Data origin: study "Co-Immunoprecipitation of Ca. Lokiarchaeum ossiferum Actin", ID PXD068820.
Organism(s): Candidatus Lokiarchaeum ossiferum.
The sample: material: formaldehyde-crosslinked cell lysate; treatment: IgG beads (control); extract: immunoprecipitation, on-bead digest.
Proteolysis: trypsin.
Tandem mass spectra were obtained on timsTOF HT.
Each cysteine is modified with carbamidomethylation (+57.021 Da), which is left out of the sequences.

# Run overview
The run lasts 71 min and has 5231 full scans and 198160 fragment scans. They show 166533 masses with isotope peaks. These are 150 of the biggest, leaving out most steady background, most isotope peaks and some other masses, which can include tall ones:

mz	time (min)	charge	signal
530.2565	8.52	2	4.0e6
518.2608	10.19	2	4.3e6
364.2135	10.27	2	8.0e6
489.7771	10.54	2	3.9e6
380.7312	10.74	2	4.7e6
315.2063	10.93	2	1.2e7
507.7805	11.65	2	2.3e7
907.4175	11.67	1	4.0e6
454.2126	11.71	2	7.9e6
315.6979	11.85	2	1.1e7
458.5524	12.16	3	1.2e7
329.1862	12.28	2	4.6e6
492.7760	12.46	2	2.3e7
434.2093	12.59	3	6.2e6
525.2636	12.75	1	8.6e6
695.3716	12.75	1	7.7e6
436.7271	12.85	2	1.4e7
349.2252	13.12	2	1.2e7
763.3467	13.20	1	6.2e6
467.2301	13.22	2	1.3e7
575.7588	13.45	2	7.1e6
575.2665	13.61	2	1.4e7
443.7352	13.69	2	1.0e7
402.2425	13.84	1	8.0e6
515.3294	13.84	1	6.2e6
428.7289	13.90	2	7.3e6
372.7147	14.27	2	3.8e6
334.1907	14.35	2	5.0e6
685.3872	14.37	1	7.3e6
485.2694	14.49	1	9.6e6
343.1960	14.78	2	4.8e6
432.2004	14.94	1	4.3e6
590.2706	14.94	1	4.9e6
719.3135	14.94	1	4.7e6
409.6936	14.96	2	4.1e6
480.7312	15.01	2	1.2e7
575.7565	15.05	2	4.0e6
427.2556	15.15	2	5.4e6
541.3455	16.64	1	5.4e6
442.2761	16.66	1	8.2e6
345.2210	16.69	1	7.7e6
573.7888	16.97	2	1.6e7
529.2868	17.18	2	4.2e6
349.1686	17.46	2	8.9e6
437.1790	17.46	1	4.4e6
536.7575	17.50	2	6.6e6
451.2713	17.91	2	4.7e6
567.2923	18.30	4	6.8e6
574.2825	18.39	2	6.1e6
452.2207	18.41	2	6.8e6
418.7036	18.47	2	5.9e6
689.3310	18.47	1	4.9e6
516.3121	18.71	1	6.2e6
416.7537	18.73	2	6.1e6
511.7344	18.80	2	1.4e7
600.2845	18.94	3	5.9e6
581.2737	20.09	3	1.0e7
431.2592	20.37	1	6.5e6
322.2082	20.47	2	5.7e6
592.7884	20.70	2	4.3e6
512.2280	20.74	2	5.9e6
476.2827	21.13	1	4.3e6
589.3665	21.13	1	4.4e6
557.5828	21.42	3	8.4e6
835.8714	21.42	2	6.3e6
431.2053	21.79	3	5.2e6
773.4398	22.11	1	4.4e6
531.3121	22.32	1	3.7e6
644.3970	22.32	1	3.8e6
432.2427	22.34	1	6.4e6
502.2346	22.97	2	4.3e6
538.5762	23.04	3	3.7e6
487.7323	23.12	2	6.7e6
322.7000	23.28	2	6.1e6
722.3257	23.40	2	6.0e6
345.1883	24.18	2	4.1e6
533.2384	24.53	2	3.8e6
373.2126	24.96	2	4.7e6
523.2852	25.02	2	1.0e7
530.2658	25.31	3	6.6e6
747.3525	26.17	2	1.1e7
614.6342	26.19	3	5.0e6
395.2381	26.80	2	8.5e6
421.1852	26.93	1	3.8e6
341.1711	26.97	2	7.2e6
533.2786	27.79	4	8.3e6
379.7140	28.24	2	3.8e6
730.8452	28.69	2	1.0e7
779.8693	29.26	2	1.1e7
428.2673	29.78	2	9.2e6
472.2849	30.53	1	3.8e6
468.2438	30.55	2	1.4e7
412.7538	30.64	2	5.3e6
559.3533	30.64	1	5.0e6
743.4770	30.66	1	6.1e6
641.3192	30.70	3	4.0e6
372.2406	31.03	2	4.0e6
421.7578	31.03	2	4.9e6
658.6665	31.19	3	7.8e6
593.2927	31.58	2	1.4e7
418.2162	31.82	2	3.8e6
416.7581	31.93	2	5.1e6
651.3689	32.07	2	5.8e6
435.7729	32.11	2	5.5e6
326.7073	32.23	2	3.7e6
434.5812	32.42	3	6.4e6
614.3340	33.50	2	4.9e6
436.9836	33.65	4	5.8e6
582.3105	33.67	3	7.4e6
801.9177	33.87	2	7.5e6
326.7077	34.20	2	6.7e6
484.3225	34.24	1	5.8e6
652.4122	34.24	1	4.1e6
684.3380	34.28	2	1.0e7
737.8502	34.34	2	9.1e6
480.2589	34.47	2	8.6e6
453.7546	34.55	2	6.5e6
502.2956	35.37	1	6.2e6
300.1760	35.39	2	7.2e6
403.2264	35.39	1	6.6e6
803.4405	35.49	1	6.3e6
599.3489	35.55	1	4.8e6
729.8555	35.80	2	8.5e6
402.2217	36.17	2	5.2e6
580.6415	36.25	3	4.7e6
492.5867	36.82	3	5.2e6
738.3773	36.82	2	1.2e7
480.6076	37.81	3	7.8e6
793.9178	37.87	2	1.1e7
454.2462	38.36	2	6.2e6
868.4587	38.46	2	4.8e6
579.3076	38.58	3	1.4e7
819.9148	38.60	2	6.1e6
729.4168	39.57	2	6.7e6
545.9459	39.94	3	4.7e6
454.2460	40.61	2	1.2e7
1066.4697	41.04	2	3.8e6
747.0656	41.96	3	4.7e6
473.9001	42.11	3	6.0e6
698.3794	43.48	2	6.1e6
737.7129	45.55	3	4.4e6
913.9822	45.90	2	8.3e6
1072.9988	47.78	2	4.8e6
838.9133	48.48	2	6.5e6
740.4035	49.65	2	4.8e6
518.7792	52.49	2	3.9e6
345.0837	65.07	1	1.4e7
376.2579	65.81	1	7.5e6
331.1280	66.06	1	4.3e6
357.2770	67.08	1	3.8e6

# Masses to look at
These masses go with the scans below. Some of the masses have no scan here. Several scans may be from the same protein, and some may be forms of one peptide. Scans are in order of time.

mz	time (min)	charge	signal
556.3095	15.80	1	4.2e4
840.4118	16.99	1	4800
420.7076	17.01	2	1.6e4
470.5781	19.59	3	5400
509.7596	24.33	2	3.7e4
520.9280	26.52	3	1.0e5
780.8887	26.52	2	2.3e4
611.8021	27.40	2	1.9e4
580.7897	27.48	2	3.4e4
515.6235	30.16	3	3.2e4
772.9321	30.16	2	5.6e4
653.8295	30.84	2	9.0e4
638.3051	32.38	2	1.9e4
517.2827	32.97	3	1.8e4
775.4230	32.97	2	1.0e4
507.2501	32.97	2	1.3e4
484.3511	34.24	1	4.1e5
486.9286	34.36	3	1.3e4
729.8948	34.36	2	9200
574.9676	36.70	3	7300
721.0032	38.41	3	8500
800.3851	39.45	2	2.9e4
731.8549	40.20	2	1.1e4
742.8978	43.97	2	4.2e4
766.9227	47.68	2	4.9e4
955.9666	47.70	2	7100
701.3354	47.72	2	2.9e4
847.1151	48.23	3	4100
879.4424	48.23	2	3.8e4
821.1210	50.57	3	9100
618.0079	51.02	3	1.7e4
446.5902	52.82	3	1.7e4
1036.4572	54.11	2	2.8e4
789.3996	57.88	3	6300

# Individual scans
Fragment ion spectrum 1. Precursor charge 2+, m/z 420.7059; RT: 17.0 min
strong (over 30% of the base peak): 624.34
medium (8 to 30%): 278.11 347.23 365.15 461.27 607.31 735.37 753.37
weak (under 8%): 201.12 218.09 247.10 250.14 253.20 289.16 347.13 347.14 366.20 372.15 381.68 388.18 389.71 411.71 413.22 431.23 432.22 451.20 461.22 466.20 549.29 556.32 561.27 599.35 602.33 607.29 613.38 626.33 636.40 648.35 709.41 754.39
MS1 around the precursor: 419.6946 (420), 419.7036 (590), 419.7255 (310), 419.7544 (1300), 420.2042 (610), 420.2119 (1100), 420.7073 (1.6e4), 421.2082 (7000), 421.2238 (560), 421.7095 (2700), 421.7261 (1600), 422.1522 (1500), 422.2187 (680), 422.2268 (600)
Matched peaks: y3 347.23 | y4 461.27 | y5 624.34 | y6 753.37 | y5-NH3 607.31 | y6-H2O 735.37 | internal-SI 201.12 | internal-YNS 365.15
Best match: SEYNSIK
ID confidence: very strong
Next best: nothing close

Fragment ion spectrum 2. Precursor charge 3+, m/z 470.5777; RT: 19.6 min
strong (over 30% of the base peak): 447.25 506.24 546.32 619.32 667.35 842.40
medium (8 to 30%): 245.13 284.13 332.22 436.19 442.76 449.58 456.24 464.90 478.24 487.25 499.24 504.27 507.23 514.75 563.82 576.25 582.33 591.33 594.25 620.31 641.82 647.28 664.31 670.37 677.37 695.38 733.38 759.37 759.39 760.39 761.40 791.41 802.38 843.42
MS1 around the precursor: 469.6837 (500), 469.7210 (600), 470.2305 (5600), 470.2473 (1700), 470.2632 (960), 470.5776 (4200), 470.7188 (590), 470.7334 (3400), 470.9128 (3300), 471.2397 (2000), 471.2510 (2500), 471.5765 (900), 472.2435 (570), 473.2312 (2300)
Matched peaks: y3 332.22 | y4 447.25 | y5 546.32 | y6 677.37 | y7 791.41 | b4 506.24 | b5 619.32 | b6 733.38 | a4 478.24 | a5 591.33 | prec-NH3 3+ 464.90
Best match: RM[Oxidation]TTINMVDGKK
ID confidence: very strong
Next best: nothing close

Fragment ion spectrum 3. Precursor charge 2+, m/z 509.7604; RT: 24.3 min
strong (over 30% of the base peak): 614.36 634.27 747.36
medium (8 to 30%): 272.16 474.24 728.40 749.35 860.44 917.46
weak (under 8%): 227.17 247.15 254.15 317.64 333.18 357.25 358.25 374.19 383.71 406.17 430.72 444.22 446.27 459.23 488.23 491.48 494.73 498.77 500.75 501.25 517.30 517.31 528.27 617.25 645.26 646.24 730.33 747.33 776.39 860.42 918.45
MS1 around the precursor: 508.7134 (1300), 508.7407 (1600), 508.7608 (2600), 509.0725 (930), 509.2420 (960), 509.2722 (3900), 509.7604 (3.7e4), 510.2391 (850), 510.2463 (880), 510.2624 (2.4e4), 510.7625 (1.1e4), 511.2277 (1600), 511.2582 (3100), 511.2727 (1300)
Matched peaks: y4 474.24 | y5 634.27 | y5 2+ 317.64 | y6 747.36 | y6 2+ 374.19 | y7 860.44 | y7 2+ 430.72 | y8 917.46 | y8 2+ 459.23 | b3 272.16 | y5-NH3 617.25 | y6-NH3 730.33 | b3-H2O 254.15
Best match: TGLLCNNAR
ID confidence: very strong
Next best: nothing close

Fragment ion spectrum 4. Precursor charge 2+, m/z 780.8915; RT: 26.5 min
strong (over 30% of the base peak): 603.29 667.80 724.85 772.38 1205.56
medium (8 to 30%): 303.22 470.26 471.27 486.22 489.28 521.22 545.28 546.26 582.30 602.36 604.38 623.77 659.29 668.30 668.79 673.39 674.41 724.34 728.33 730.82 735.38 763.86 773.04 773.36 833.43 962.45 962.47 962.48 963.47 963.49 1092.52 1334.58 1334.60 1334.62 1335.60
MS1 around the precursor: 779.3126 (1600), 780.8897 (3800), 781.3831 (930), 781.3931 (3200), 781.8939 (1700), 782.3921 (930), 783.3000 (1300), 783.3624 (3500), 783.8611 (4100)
Matched peaks: y2 303.22 | y4 489.28 | y5 602.36 | y6 673.39 | y7 833.43 | y8 962.48 | y9 2+ 546.26 | y10 1205.56 | y10 2+ 603.29 | y11 1334.60 | y11 2+ 667.80 | y12 2+ 724.34 | b4 470.26 | b6 728.33 | y4-H2O 471.27 | y11-NH3 2+ 659.29 | prec-NH3 2+ 772.38 | internal-IENE 486.22 | y11 isotope 1335.60
Best match: IIENEECALADRK
ID confidence: very strong
Next best: nothing close

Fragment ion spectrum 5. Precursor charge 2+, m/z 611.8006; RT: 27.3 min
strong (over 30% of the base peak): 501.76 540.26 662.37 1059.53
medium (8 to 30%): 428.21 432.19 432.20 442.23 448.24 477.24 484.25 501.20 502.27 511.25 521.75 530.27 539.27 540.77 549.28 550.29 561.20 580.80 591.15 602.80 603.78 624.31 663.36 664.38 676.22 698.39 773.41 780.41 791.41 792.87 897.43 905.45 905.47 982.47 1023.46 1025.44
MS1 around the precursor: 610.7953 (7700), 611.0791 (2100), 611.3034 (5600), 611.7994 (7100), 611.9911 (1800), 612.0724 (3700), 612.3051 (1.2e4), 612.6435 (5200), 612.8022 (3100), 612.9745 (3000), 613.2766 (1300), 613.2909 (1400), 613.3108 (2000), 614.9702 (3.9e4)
Matched peaks: y4 448.24 | y5 549.28 | y6 662.37 | y7 791.41 | y8 905.45 | y9 2+ 501.76 | y10 1059.53 | y10 2+ 530.27 | b4 432.19 | y10-NH3 2+ 521.75 | prec-H2O 2+ 602.80
Best match: YGPNELTATEK
ID confidence: very strong
Next best: nothing close

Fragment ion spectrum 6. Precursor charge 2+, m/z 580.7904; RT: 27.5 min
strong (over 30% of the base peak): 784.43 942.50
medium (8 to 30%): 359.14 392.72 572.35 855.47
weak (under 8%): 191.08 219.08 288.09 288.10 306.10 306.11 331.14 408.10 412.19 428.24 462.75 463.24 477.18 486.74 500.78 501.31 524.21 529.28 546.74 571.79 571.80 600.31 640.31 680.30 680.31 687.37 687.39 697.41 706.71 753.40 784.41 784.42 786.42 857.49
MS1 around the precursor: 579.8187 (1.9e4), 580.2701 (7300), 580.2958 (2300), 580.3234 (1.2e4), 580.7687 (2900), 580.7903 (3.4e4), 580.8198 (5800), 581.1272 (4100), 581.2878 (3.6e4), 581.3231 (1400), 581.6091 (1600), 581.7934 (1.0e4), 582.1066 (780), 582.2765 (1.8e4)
Matched peaks: y4 501.31 | y5 572.35 | y6 687.39 | y7 784.43 | y7 2+ 392.72 | y8 855.47 | y8 2+ 428.24 | y9 942.50 | b2 219.08 | b3 306.11 | y9-H2O 2+ 462.75 | y9-NH3 2+ 463.24 | b3-H2O 288.10 | b4-H2O 359.14 | a2 191.08 | prec-H2O 2+ 571.79
Best match: SMSAPDAQVVR
ID confidence: very strong
Next best: nothing close

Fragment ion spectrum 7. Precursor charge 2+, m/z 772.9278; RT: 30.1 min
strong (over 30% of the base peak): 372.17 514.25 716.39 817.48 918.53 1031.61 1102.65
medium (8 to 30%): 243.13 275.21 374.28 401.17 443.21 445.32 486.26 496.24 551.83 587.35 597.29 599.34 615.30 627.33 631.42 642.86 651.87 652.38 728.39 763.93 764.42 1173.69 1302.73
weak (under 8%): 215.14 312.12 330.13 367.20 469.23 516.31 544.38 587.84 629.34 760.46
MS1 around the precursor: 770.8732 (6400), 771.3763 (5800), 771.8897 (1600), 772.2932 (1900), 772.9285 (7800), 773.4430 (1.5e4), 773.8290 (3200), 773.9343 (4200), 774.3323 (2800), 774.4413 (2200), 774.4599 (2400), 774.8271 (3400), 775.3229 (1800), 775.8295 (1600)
Matched peaks: y2 275.21 | y3 374.28 | y4 445.32 | y6 631.42 | y7 760.46 | y8 817.48 | y9 918.53 | y10 1031.61 | y10 2+ 516.31 | y11 1102.65 | y11 2+ 551.83 | y12 1173.69 | y12 2+ 587.35 | y13 1302.73 | y13 2+ 651.87 | y14 2+ 716.39 | b2 243.13 | b3 372.17 | b4 443.21 | b5 514.25 | b6 627.33 | b7 728.39 | y13-H2O 2+ 642.86 | b5-H2O 496.24 | a5 486.26 | a6 599.34 | prec-H2O 2+ 763.93 | prec-NH3 2+ 764.42 | internal-EEA-H2O 312.12 | internal-EEA 330.13 | internal-EEAA 401.17
Best match: IEEAALTGESVAVKK
ID confidence: very strong
Next best: nothing close

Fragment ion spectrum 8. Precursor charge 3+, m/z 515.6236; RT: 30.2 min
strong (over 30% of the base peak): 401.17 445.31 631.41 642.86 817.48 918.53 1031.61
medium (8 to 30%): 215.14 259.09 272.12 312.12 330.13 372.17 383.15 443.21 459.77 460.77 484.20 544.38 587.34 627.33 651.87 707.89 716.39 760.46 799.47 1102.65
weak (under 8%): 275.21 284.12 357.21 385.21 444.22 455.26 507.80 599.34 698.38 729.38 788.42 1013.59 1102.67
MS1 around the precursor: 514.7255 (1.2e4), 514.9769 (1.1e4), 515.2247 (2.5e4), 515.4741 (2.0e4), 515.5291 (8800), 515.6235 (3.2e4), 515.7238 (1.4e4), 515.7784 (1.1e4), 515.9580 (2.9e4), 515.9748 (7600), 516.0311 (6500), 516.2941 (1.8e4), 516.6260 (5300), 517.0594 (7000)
Same neutral mass as scan 7, in a different charge state and at about the same time. The peaks in common include that scan's y7, y8, y9, y10, y11, y12 2+, y13 2+ and y14 2+.
Matched peaks: y2 275.21 | y4 445.31 | y5 544.38 | y6 631.41 | y7 760.46 | y8 817.48 | y9 918.53 | y9 2+ 459.77 | y10 1031.61 | y11 1102.65 | y12 2+ 587.34 | y13 2+ 651.87 | y14 2+ 716.39 | b3 372.17 | b4 443.21 | b6 627.33 | y8-H2O 799.47 | y10-H2O 1013.59 | y10-NH3 2+ 507.80 | y13-H2O 2+ 642.86 | y14-NH3 2+ 707.89 | a2 215.14 | a6 599.34 | internal-EAA 272.12 | internal-EEA-H2O 312.12 | internal-EEA 330.13 | internal-AALT 357.21 | internal-EAAL 385.21 | internal-EEAA 401.17
Best match: IEEAALTGESVAVKK
ID confidence: very strong
Next best: nothing close

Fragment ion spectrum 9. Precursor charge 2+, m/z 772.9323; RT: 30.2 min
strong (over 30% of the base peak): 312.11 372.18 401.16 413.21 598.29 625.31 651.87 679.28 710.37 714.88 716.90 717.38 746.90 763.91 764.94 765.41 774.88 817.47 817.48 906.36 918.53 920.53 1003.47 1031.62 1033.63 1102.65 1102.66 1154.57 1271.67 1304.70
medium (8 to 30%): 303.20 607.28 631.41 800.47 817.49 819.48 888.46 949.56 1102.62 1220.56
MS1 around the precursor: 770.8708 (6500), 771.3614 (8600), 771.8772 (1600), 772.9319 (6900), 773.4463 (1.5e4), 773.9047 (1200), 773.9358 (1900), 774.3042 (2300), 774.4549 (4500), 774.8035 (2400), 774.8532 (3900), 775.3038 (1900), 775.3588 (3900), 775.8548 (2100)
Same neutral mass as scan 8, in a different charge state and at about the same time. Recurring here: scan 8's b3, y6, y8, y9, y11 and y13 2+.
Matched peaks: y6 631.41 | y8 817.48 | y9 918.53 | y11 1102.65 | y13 2+ 651.87 | b3 372.18 | b7-H2O 710.37
Best match: IEEAALTGESVAVKK
ID confidence: very strong
Next best: nothing close

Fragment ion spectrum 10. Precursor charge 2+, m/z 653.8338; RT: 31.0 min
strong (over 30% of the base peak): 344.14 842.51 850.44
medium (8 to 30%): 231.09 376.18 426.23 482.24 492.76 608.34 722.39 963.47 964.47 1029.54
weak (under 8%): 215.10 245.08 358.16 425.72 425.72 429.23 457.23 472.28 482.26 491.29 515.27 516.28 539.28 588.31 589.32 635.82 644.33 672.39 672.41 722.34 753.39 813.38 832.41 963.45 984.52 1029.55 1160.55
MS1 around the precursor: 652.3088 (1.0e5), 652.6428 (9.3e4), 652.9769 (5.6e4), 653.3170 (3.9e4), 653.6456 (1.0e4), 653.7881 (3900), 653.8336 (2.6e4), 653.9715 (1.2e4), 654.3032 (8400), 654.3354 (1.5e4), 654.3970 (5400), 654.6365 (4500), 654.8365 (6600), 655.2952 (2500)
Matched peaks: y4 491.29 | y6 753.39 | y7 850.44 | y7 2+ 425.72 | y8 2+ 482.26 | b2 215.10 | b3 344.14 | b4 457.23 | b10 1160.55 | y5-H2O 588.31 | a4 429.23 | internal-DEI 358.16
Best match: VDEIPFDSTRK
ID confidence: very strong
Next best: nothing close

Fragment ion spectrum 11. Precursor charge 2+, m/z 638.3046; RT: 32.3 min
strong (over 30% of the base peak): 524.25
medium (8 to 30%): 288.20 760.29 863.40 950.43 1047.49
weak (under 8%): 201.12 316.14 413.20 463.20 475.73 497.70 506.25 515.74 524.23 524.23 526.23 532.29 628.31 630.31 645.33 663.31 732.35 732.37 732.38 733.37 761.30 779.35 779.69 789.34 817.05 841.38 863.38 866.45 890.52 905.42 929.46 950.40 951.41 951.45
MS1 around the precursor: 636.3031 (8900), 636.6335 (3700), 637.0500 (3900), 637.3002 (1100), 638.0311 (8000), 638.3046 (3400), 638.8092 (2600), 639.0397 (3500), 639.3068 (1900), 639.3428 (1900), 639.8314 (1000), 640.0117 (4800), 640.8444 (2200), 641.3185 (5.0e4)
Matched peaks: y2 288.20 | y5 645.33 | y6 732.37 | y7 863.40 | y8 950.43 | y9 1047.49 | y9 2+ 524.25 | b4 413.20 | y5-NH3 628.31 | y9-NH3 2+ 515.74 | b5-H2O 526.23 | a2 201.12
Best match: DIPSMSNQDIR
ID confidence: very strong
Next best: nothing close

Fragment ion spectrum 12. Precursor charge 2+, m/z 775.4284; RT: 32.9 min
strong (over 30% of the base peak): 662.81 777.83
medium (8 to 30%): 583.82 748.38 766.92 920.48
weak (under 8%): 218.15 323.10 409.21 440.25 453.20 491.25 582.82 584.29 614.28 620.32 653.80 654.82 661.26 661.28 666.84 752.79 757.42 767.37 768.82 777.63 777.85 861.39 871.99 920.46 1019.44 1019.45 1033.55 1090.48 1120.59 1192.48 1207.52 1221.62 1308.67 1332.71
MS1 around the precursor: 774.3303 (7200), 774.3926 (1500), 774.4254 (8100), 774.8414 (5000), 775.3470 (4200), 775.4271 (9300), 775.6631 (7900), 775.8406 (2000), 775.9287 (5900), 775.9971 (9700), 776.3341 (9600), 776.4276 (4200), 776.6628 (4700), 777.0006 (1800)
Matched peaks: y5 491.25 | y8 748.38 | y10 920.46 | y11 1033.55 | y12 1120.59 | y13 1221.62 | y14 1308.67 | b14 1332.71 | prec-NH3 2+ 766.92
Best match: KLSTSITAGLSSADAK
ID confidence: very strong
Next best: nothing close

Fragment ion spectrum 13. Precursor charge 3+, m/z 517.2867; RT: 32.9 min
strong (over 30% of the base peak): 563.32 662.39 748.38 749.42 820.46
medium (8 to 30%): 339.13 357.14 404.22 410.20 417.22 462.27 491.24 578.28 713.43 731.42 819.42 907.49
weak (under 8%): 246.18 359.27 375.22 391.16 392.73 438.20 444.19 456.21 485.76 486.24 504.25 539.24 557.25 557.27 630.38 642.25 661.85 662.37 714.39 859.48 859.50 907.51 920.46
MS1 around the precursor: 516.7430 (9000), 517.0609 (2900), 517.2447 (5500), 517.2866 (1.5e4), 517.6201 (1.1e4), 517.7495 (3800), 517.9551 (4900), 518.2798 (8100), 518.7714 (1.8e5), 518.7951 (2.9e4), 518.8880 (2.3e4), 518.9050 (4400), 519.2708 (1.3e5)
Same neutral mass as scan 12, at another charge and at about the same time. Shared peaks include scan 12's y5, y8 and y10.
Matched peaks: y4 404.22 | y5 491.24 | y6 578.28 | y8 748.38 | y9 819.42 | y10 920.46 | b6 630.38 | b7 731.42 | b9 859.48 | b7-H2O 713.43 | b8-H2O 2+ 392.73
Best match: KLSTSITAGLSSADAK
ID confidence: strong
Next best: nothing close

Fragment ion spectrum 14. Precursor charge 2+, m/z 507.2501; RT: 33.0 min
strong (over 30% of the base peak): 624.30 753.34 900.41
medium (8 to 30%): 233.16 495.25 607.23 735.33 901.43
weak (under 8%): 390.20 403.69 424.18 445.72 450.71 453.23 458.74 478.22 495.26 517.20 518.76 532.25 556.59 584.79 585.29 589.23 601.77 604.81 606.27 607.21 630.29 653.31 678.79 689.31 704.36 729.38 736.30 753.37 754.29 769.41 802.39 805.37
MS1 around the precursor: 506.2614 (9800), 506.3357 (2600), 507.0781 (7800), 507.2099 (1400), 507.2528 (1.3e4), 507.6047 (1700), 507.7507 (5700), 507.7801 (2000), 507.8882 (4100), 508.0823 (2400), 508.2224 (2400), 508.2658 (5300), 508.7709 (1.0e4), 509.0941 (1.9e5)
Matched peaks: y4 495.26 | y5 624.30 | y6 753.34 | y7 900.41 | y7 2+ 450.71 | b3 390.20 | b5 606.27 | y4-NH3 478.22 | y6-H2O 735.33 | a2 233.16
Best match: LFEESNFK
ID confidence: very strong
Next best: nothing close

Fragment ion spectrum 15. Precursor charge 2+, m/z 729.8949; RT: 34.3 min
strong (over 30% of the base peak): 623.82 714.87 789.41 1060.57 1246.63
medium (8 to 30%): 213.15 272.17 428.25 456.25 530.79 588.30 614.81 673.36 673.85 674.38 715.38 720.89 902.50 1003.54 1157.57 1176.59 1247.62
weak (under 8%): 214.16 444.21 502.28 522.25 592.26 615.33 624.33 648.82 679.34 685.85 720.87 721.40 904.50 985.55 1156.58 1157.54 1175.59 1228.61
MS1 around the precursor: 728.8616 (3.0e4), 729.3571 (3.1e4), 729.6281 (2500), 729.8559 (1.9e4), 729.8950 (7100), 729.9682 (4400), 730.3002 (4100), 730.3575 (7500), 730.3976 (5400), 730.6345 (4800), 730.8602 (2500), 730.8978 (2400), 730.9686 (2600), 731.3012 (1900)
Matched peaks: y5 674.38 | y6 789.41 | y7 902.50 | y8 1003.54 | y9 1060.57 | y9 2+ 530.79 | y10 1175.59 | y10 2+ 588.30 | y11 1246.63 | y11 2+ 623.82 | y12 2+ 673.36 | b5 456.25 | y11-H2O 1228.61 | y11-H2O 2+ 614.81 | a5 428.25 | prec-H2O 2+ 720.89
Best match: LVADGTIDELREK
ID confidence: very strong
Next best: nothing close

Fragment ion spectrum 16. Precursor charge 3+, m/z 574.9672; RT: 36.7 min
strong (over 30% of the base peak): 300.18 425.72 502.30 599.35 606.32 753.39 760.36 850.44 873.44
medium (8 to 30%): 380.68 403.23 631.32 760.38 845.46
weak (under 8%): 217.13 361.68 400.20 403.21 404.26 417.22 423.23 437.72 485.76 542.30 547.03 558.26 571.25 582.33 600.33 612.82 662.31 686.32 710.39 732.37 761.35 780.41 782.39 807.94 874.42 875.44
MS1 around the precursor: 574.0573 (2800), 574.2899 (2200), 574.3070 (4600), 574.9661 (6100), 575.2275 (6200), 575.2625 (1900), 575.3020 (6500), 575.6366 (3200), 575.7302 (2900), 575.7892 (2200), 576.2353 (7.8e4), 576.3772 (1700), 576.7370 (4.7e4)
Against scan 10, this peptide measures about 416.23 Da heavier. Shared peaks include scan 10's y6, y7 and y7 2+. Moved by the same mass: scan 10's b2 to 631.32 (b5 here), b3 to 760.36 (b6 here), b4 to 873.44 (b7 here).
Matched peaks: y3 404.26 | y5 606.32 | y6 753.39 | y7 850.44 | y7 2+ 425.72 | y13 2+ 780.41 | b3 417.22 | b5 631.32 | b6 760.36 | b6 2+ 380.68 | b7 873.44 | b8 2+ 485.76 | b3-NH3 400.20 | a6 732.37
Best match: YPRVDEIPFDSTRK
ID confidence: very strong
Next best: nothing close

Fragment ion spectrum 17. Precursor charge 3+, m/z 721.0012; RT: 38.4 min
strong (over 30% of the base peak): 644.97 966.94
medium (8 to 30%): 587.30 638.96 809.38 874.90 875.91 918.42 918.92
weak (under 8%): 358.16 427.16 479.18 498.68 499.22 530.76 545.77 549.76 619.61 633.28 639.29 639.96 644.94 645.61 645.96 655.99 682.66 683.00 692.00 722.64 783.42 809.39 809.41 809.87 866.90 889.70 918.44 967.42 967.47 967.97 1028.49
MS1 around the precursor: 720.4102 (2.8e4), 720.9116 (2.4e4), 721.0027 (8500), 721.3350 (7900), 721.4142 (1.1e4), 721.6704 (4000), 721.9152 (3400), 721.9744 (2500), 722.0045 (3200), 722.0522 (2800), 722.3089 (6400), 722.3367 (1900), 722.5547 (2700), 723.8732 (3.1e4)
Matched peaks: y8 2+ 530.76 | y9 2+ 587.30 | y13 2+ 809.38 | y14 2+ 874.90 | y15 2+ 918.42 | y16 2+ 966.94 | y16 3+ 644.97 | y17 3+ 682.66 | y17 3+ isotope 683.00 | y15 2+ isotope 918.92
Best match: DIPSMSNQDIRDCHVFAR
ID confidence: strong
Next best: nothing close

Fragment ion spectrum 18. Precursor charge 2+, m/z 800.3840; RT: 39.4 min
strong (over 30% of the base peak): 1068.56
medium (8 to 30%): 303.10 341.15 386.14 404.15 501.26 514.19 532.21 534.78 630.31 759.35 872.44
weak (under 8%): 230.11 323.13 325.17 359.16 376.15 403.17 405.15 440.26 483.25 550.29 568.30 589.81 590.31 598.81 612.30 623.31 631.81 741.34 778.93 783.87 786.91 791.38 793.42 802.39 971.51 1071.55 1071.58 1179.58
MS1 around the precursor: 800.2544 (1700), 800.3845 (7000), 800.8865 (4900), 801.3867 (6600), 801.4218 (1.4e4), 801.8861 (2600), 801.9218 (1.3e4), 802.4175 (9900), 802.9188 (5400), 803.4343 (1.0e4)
Matched peaks: y4 501.26 | y5 630.31 | y6 759.35 | y7 872.44 | y8 971.51 | y9 1068.56 | y9 2+ 534.78 | y10 2+ 598.81 | b2 303.10 | b3 404.15 | b4 532.21 | y4-H2O 483.25 | y5-H2O 612.30 | y6-H2O 741.34 | y10-NH3 1179.58 | y10-H2O 2+ 589.81 | b3-H2O 386.14 | b4-H2O 514.19 | a3 376.15 | prec-H2O 2+ 791.38 | internal-ETQ-H2O 341.15 | internal-ETQ 359.16 | internal-PVIEE 568.30
Best match: [Acetyl]-METQPVIEEPQEK
ID confidence: very strong
Next best: nothing close

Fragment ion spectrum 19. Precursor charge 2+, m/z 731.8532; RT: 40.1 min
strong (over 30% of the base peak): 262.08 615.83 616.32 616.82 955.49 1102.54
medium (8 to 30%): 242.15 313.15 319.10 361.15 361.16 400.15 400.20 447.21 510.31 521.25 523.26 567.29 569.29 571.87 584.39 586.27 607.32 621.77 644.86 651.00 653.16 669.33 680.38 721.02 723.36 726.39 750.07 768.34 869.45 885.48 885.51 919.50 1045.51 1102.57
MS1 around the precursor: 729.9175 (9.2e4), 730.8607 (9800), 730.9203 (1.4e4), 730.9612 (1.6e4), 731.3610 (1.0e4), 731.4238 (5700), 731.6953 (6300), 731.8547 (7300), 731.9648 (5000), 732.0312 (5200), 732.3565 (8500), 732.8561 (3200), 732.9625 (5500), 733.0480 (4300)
Matched peaks: y5 567.29 | y6 680.38 | y9 955.49 | y10 1102.54 | b2 262.08 | b3 361.16
Best match: NM[Oxidation]VFSSTLATYGR
ID confidence: strong
Next best: nothing close

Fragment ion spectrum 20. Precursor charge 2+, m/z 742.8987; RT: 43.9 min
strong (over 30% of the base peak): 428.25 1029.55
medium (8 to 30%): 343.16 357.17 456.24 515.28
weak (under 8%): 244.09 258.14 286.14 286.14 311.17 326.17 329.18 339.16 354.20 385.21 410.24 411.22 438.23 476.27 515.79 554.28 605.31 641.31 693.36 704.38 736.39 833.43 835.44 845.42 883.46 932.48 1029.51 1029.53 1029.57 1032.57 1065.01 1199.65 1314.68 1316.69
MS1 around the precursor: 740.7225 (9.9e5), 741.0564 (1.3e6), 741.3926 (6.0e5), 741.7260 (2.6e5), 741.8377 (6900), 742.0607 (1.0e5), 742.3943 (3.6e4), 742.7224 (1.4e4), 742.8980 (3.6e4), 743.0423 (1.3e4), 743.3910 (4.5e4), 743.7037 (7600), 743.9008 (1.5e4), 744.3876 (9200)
Matched peaks: y4 476.27 | y5 605.31 | y6 704.38 | y7 833.43 | y8 932.48 | y9 1029.55 | y9 2+ 515.28 | y11 1199.65 | y12 1314.68 | y13 2+ 693.36 | b3 286.14 | b4 343.16 | b5 456.24 | b5-H2O 438.23 | a5 428.25 | internal-PVE 326.17 | internal-ADGI 357.17 | internal-PVEVE 554.28 | internal-PVEVES 641.31
Best match: VADGIPVEVESIEK
ID confidence: very strong
Next best: nothing close

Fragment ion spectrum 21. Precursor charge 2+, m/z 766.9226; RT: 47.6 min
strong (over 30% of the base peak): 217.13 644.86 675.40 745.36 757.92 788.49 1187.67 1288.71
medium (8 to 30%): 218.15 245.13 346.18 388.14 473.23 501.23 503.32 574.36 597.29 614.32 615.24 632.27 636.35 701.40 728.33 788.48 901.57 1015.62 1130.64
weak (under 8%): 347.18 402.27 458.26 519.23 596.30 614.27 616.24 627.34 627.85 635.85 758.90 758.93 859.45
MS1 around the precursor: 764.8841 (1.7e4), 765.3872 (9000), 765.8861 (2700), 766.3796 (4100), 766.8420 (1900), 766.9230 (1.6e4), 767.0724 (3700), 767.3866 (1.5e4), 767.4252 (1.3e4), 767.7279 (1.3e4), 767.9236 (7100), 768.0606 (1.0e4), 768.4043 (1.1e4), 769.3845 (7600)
Matched peaks: y2 218.15 | y4 402.27 | y5 503.32 | y6 574.36 | y7 675.40 | y8 788.49 | y9 901.57 | y10 1015.62 | y11 1130.64 | y12 1187.67 | y13 1288.71 | y13 2+ 644.86 | y14 2+ 701.40 | b2 245.13 | b3 346.18 | b6 632.27 | b7 745.36 | y13-NH3 2+ 636.35 | b6-H2O 614.27 | b6-NH3 615.24 | b7-NH3 728.33 | a2 217.13 | prec-H2O 2+ 757.92 | internal-TGDN 388.14
Best match: MITGDNLITATAIAK
ID confidence: very strong
Next best: nothing close

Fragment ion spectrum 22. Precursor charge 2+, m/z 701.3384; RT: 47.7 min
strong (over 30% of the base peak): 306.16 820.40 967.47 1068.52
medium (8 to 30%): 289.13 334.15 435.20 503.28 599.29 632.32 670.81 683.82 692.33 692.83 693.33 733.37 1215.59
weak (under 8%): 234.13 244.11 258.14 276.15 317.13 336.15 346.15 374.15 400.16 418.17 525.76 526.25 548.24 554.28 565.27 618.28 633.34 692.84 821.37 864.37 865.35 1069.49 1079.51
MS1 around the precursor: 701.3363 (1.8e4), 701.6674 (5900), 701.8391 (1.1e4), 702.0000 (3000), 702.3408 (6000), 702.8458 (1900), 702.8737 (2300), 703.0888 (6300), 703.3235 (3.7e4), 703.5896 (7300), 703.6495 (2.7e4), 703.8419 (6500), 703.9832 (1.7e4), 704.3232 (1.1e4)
Matched peaks: y2 276.15 | y4 503.28 | y5 632.32 | y6 733.37 | y7 820.40 | y8 967.47 | y9 1068.52 | y10 1215.59 | b2 334.15 | b3 435.20 | y2-H2O 258.14 | y9-H2O 2+ 525.76 | y9-NH3 2+ 526.25 | y10-H2O 2+ 599.29 | a2 306.16 | prec-H2O 2+ 692.33 | prec-NH3 2+ 692.83 | internal-TFS 336.15 | prec-NH3 2+ isotope 693.33
Best match: WFTFSTEQVEK
ID confidence: very strong
Next best: nothing close

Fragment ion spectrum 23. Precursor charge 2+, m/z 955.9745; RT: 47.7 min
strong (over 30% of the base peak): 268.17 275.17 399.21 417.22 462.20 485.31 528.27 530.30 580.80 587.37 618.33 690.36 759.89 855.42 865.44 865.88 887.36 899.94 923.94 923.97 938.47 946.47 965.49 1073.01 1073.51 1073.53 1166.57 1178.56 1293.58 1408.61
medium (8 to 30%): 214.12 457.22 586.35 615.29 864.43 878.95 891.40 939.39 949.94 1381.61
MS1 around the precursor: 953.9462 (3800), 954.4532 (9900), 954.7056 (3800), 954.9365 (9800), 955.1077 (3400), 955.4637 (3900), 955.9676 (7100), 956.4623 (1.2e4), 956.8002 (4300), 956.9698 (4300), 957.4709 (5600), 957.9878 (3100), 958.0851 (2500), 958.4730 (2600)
Matched peaks: y2 275.17 | y4 485.31 | y5 586.35 | y7 864.43 | y8 965.49 | b4 417.22 | b5 530.30 | b9 946.47 | b11 1178.56 | b3-H2O 268.17 | b4-H2O 399.21 | b13-H2O 1408.61 | prec-CH4SO 2+ 923.97
Best match: IATMISEAETMM[Oxidation]TPLQK
ID confidence: weak
Next best: IATMISEAETM[Oxidation]MTPLQK (weak)
Same sequence; the site is what is uncertain.

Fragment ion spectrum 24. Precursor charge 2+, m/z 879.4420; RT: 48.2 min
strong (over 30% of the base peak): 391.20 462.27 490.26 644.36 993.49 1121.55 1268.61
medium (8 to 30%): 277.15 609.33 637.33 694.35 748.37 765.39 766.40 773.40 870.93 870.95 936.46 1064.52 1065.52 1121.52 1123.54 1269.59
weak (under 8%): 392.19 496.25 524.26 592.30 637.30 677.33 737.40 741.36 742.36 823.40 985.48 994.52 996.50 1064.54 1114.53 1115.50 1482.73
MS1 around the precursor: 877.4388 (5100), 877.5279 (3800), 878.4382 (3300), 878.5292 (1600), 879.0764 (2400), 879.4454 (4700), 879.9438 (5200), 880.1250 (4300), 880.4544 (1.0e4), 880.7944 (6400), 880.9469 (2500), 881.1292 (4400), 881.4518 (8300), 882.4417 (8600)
Matched peaks: y6 644.36 | y7 773.40 | y8 936.46 | y9 993.49 | y10 1064.52 | y11 1121.55 | y12 1268.61 | y14 2+ 741.36 | b3 391.20 | b4 490.26 | b5 637.33 | b6 694.35 | b7 765.39 | b9 985.48 | y10-NH3 2+ 524.26 | b6-NH3 677.33 | b7-NH3 748.37 | a4 462.27 | a5 609.33 | a7 737.40 | prec-NH3 2+ 870.93 | y10 isotope 1065.52
Best match: IYNVFGAGYEPTGEIK
ID confidence: very strong
Next best: nothing close

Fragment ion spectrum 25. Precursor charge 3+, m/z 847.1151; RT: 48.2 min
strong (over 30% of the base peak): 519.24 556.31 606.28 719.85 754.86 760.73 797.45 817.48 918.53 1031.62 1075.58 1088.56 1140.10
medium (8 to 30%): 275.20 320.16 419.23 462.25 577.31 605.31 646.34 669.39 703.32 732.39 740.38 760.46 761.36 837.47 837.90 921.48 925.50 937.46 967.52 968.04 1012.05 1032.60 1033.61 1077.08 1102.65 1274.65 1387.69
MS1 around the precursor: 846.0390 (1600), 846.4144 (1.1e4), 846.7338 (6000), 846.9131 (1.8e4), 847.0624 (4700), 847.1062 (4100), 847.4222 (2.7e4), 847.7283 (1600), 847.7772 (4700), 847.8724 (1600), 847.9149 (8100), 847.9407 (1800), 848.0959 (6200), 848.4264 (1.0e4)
Compared with scan 9, the neutral mass is about 994.47 Da heavier. The peaks in common include that scan's y8, y9 and y11.
Matched peaks: y7 760.46 | y8 817.48 | y9 918.53 | y10 1031.62 | y11 1102.65 | y18 2+ 967.52 | y20 2+ 1075.58 | y21 2+ 1140.10 | b4 519.24 | b5 606.28 | b13 2+ 754.86
Best match: LFEESNFKIEEAALTGESVAVKK
ID confidence: strong
Next best: nothing close

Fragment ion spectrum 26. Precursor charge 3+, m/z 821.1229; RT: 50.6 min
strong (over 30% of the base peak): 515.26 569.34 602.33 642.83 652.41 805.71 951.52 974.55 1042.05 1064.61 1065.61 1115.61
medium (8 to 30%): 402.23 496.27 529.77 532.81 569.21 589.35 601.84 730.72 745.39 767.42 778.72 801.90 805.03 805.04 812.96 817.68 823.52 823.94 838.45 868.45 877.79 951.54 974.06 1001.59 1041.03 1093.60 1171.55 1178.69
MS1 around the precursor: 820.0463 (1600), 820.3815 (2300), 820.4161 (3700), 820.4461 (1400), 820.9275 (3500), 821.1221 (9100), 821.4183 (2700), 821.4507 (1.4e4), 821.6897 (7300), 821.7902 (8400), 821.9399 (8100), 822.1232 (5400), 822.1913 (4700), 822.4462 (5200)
Matched peaks: y5 515.26 | y11 1171.55 | y12 2+ 642.83 | b5 569.34 | b8 838.45 | b9 951.52 | b10 1064.61 | b10 2+ 532.81 | b11 2+ 589.35 | b14 2+ 767.42 | b18 2+ 974.06 | b21 2+ 1115.61
Best match: AREIVPGDLLILNEGDKIPADGR
ID confidence: strong
Next best: nothing close

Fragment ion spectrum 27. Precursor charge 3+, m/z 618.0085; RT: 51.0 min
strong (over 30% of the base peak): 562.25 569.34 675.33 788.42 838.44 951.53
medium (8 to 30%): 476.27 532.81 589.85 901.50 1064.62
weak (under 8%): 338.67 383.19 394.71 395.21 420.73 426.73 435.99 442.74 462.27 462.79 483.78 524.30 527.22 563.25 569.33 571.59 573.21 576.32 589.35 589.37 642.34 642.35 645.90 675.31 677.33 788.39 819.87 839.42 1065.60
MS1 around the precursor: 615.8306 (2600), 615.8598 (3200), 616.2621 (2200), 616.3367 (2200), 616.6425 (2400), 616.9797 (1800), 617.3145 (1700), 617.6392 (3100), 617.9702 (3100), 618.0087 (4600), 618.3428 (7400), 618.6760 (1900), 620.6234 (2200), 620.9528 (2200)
Compared with scan 26, the neutral mass is about 609.34 Da lighter. Recurring here: scan 26's b5, b8, b9, b10, b10 2+ and b11 2+.
Matched peaks: y5 562.25 | y6 675.33 | y7 788.42 | y7 2+ 394.71 | y8 901.50 | y12 2+ 642.35 | b5 569.34 | b8 838.44 | b9 951.53 | b9 2+ 476.27 | b10 1064.62 | b10 2+ 532.81 | b11 2+ 589.35 | b12 2+ 645.90 | y8-NH3 2+ 442.74 | b10-NH3 2+ 524.30 | internal-PGDL 383.19
Best match: AREIVPGDLLILNEGDK
ID confidence: strong
Next best: nothing close

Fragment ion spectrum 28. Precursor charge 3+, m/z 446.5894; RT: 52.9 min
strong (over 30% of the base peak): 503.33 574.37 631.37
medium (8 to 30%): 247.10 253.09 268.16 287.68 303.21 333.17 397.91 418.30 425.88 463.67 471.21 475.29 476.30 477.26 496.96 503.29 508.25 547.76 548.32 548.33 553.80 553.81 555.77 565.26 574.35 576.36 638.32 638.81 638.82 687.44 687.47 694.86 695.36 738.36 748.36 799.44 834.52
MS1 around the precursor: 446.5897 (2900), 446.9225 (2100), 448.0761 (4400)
Matched peaks: y2 303.21 | y4 503.33 | y5 574.37 | y5 2+ 287.68 | y6 687.44 | y7 834.52 | y9 2+ 548.32
Best match: ELFNFIASIRK
ID confidence: very strong
Next best: nothing close

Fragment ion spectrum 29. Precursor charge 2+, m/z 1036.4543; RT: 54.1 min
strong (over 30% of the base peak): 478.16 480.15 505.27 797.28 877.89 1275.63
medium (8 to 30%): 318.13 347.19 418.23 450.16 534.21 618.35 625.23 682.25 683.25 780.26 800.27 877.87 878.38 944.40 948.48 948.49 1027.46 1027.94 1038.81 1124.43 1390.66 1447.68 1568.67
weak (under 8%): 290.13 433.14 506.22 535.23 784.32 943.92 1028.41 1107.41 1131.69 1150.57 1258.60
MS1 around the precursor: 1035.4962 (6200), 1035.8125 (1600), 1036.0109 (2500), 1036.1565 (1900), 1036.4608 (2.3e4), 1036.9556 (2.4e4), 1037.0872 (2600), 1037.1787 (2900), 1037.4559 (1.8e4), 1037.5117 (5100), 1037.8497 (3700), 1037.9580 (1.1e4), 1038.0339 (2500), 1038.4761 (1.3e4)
Matched peaks: y3 347.19 | y4 418.23 | y5 505.27 | y6 618.35 | y9 948.48 | y12 1275.63 | y13 1390.66 | y14 1447.68 | y16 2+ 877.89 | b2 318.13 | b3 478.16 | b4 625.23 | b5 682.25 | b6 797.28 | b9 1124.43 | y12-NH3 1258.60 | a2 290.13 | a3 450.16 | prec-H2O 2+ 1027.46 | prec-NH3 2+ 1027.94 | internal-CFGD 480.15
Best match: WMCFGDPTEGCLISAAEK
ID confidence: very strong
Next best: nothing close

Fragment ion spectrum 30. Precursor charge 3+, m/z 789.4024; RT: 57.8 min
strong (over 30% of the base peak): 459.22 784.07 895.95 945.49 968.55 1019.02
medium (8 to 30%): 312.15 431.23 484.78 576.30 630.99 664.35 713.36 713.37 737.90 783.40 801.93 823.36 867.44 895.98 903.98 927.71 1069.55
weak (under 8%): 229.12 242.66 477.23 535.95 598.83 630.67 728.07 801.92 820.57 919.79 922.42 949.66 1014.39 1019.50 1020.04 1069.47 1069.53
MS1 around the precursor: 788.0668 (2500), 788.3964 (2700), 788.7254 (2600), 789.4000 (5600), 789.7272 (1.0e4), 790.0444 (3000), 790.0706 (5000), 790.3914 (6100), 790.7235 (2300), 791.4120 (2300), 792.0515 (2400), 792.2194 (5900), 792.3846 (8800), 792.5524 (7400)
Matched peaks: y8 968.55 | y8 2+ 484.78 | y10 2+ 598.83 | y11 2+ 664.35 | y12 2+ 737.90 | y13 2+ 801.92 | y14 2+ 867.44 | y15 2+ 895.95 | y16 2+ 945.49 | y17 2+ 1019.02 | y18 2+ 1069.55 | b2 229.12 | b4 477.23 | b5 576.30 | b3-H2O 312.15 | b4-H2O 459.22 | prec-H2O 3+ 783.40
Best match: DLTFVGMQFMIDPPRDEVKK
ID confidence: very strong
Next best: nothing close

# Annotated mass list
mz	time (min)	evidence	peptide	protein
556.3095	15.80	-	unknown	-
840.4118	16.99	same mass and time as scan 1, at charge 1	SEYNSIK	Potassium-transporting ATPase ATP-binding subunit (A0ABY6HPD0)
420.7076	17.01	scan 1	SEYNSIK	Potassium-transporting ATPase ATP-binding subunit (A0ABY6HPD0)
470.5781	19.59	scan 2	RM[Oxidation]TTINMVDGKK	Potassium-transporting ATPase ATP-binding subunit (A0ABY6HPD0)
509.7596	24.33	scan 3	TGLLCNNAR	Potassium-transporting ATPase ATP-binding subunit (A0ABY6HPD0)
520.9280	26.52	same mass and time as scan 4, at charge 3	IIENEECALADRK	Potassium-transporting ATPase ATP-binding subunit (A0ABY6HPD0)
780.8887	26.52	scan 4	IIENEECALADRK	Potassium-transporting ATPase ATP-binding subunit (A0ABY6HPD0)
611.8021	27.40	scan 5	YGPNELTATEK	Potassium-transporting ATPase ATP-binding subunit (A0ABY6HPD0)
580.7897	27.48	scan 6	SMSAPDAQVVR	Potassium-transporting ATPase ATP-binding subunit (A0ABY6HPD0)
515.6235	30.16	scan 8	IEEAALTGESVAVKK	Potassium-transporting ATPase ATP-binding subunit (A0ABY6HPD0)
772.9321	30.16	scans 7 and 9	IEEAALTGESVAVKK	Potassium-transporting ATPase ATP-binding subunit (A0ABY6HPD0)
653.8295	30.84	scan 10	VDEIPFDSTRK	Potassium-transporting ATPase ATP-binding subunit (A0ABY6HPD0)
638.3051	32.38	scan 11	DIPSMSNQDIR	Potassium-transporting ATPase ATP-binding subunit (A0ABY6HPD0)
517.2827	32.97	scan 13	KLSTSITAGLSSADAK	Potassium-transporting ATPase ATP-binding subunit (A0ABY6HPD0)
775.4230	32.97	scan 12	KLSTSITAGLSSADAK	Potassium-transporting ATPase ATP-binding subunit (A0ABY6HPD0)
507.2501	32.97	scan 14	LFEESNFK	Potassium-transporting ATPase ATP-binding subunit (A0ABY6HPD0)
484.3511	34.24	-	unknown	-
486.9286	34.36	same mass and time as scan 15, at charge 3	LVADGTIDELREK	Trehalose/maltose import ATP-binding protein MalK (A0ABY6HQ13)
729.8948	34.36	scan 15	LVADGTIDELREK	Trehalose/maltose import ATP-binding protein MalK (A0ABY6HQ13)
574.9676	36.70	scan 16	YPRVDEIPFDSTRK	Potassium-transporting ATPase ATP-binding subunit (A0ABY6HPD0)
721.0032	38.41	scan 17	DIPSMSNQDIRDCHVFAR	Potassium-transporting ATPase ATP-binding subunit (A0ABY6HPD0)
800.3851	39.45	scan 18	[Acetyl]-METQPVIEEPQEK	Potassium-transporting ATPase ATP-binding subunit (A0ABY6HPD0)
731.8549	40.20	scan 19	NM[Oxidation]VFSSTLATYGR	Potassium-transporting ATPase ATP-binding subunit (A0ABY6HPD0)
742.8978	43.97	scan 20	VADGIPVEVESIEK	Potassium-transporting ATPase ATP-binding subunit (A0ABY6HPD0)
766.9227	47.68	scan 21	MITGDNLITATAIAK	Potassium-transporting ATPase ATP-binding subunit (A0ABY6HPD0)
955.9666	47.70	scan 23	IATMISEAETMM[Oxidation]TPLQK (site uncertain)	Potassium-transporting ATPase ATP-binding subunit (A0ABY6HPD0)
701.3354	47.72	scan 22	WFTFSTEQVEK	Potassium-transporting ATPase ATP-binding subunit (A0ABY6HPD0)
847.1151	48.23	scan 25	LFEESNFKIEEAALTGESVAVKK	Potassium-transporting ATPase ATP-binding subunit (A0ABY6HPD0)
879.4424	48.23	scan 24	IYNVFGAGYEPTGEIK	Potassium-transporting ATPase ATP-binding subunit (A0ABY6HPD0)
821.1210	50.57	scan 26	AREIVPGDLLILNEGDKIPADGR	Potassium-transporting ATPase ATP-binding subunit (A0ABY6HPD0)
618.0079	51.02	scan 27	AREIVPGDLLILNEGDK	Potassium-transporting ATPase ATP-binding subunit (A0ABY6HPD0)
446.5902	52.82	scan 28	ELFNFIASIRK	Trehalose/maltose import ATP-binding protein MalK (A0ABY6HQ13)
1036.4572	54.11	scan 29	WMCFGDPTEGCLISAAEK	Potassium-transporting ATPase ATP-binding subunit (A0ABY6HPD0)
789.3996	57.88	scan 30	DLTFVGMQFMIDPPRDEVKK	Potassium-transporting ATPase ATP-binding subunit (A0ABY6HPD0)

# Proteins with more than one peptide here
- Scans 1, 2, 3, 4, 5, 6, 7, 8, 9, 10, 11, 12, 13, 14, 16, 17, 18, 19, 20, 21, 22, 23, 24, 25, 26, 27, 29 and 30: 25 peptides of Potassium-transporting ATPase ATP-binding subunit (NEF87_001576, A0ABY6HPD0). These scans cover residues 1-40, 46-56, 132-142, 151-196, 200-225, 242-258, 381-396, 416-424, 431-448, 460-485, 541-574, 588-602, 618-635 and 884-890 of its 961 residues.
- Scans 15 and 28: 2 peptides of Trehalose/maltose import ATP-binding protein MalK (NEF87_000752, A0ABY6HQ13). These scans cover residues 99-109 and 216-228 of its 268 residues.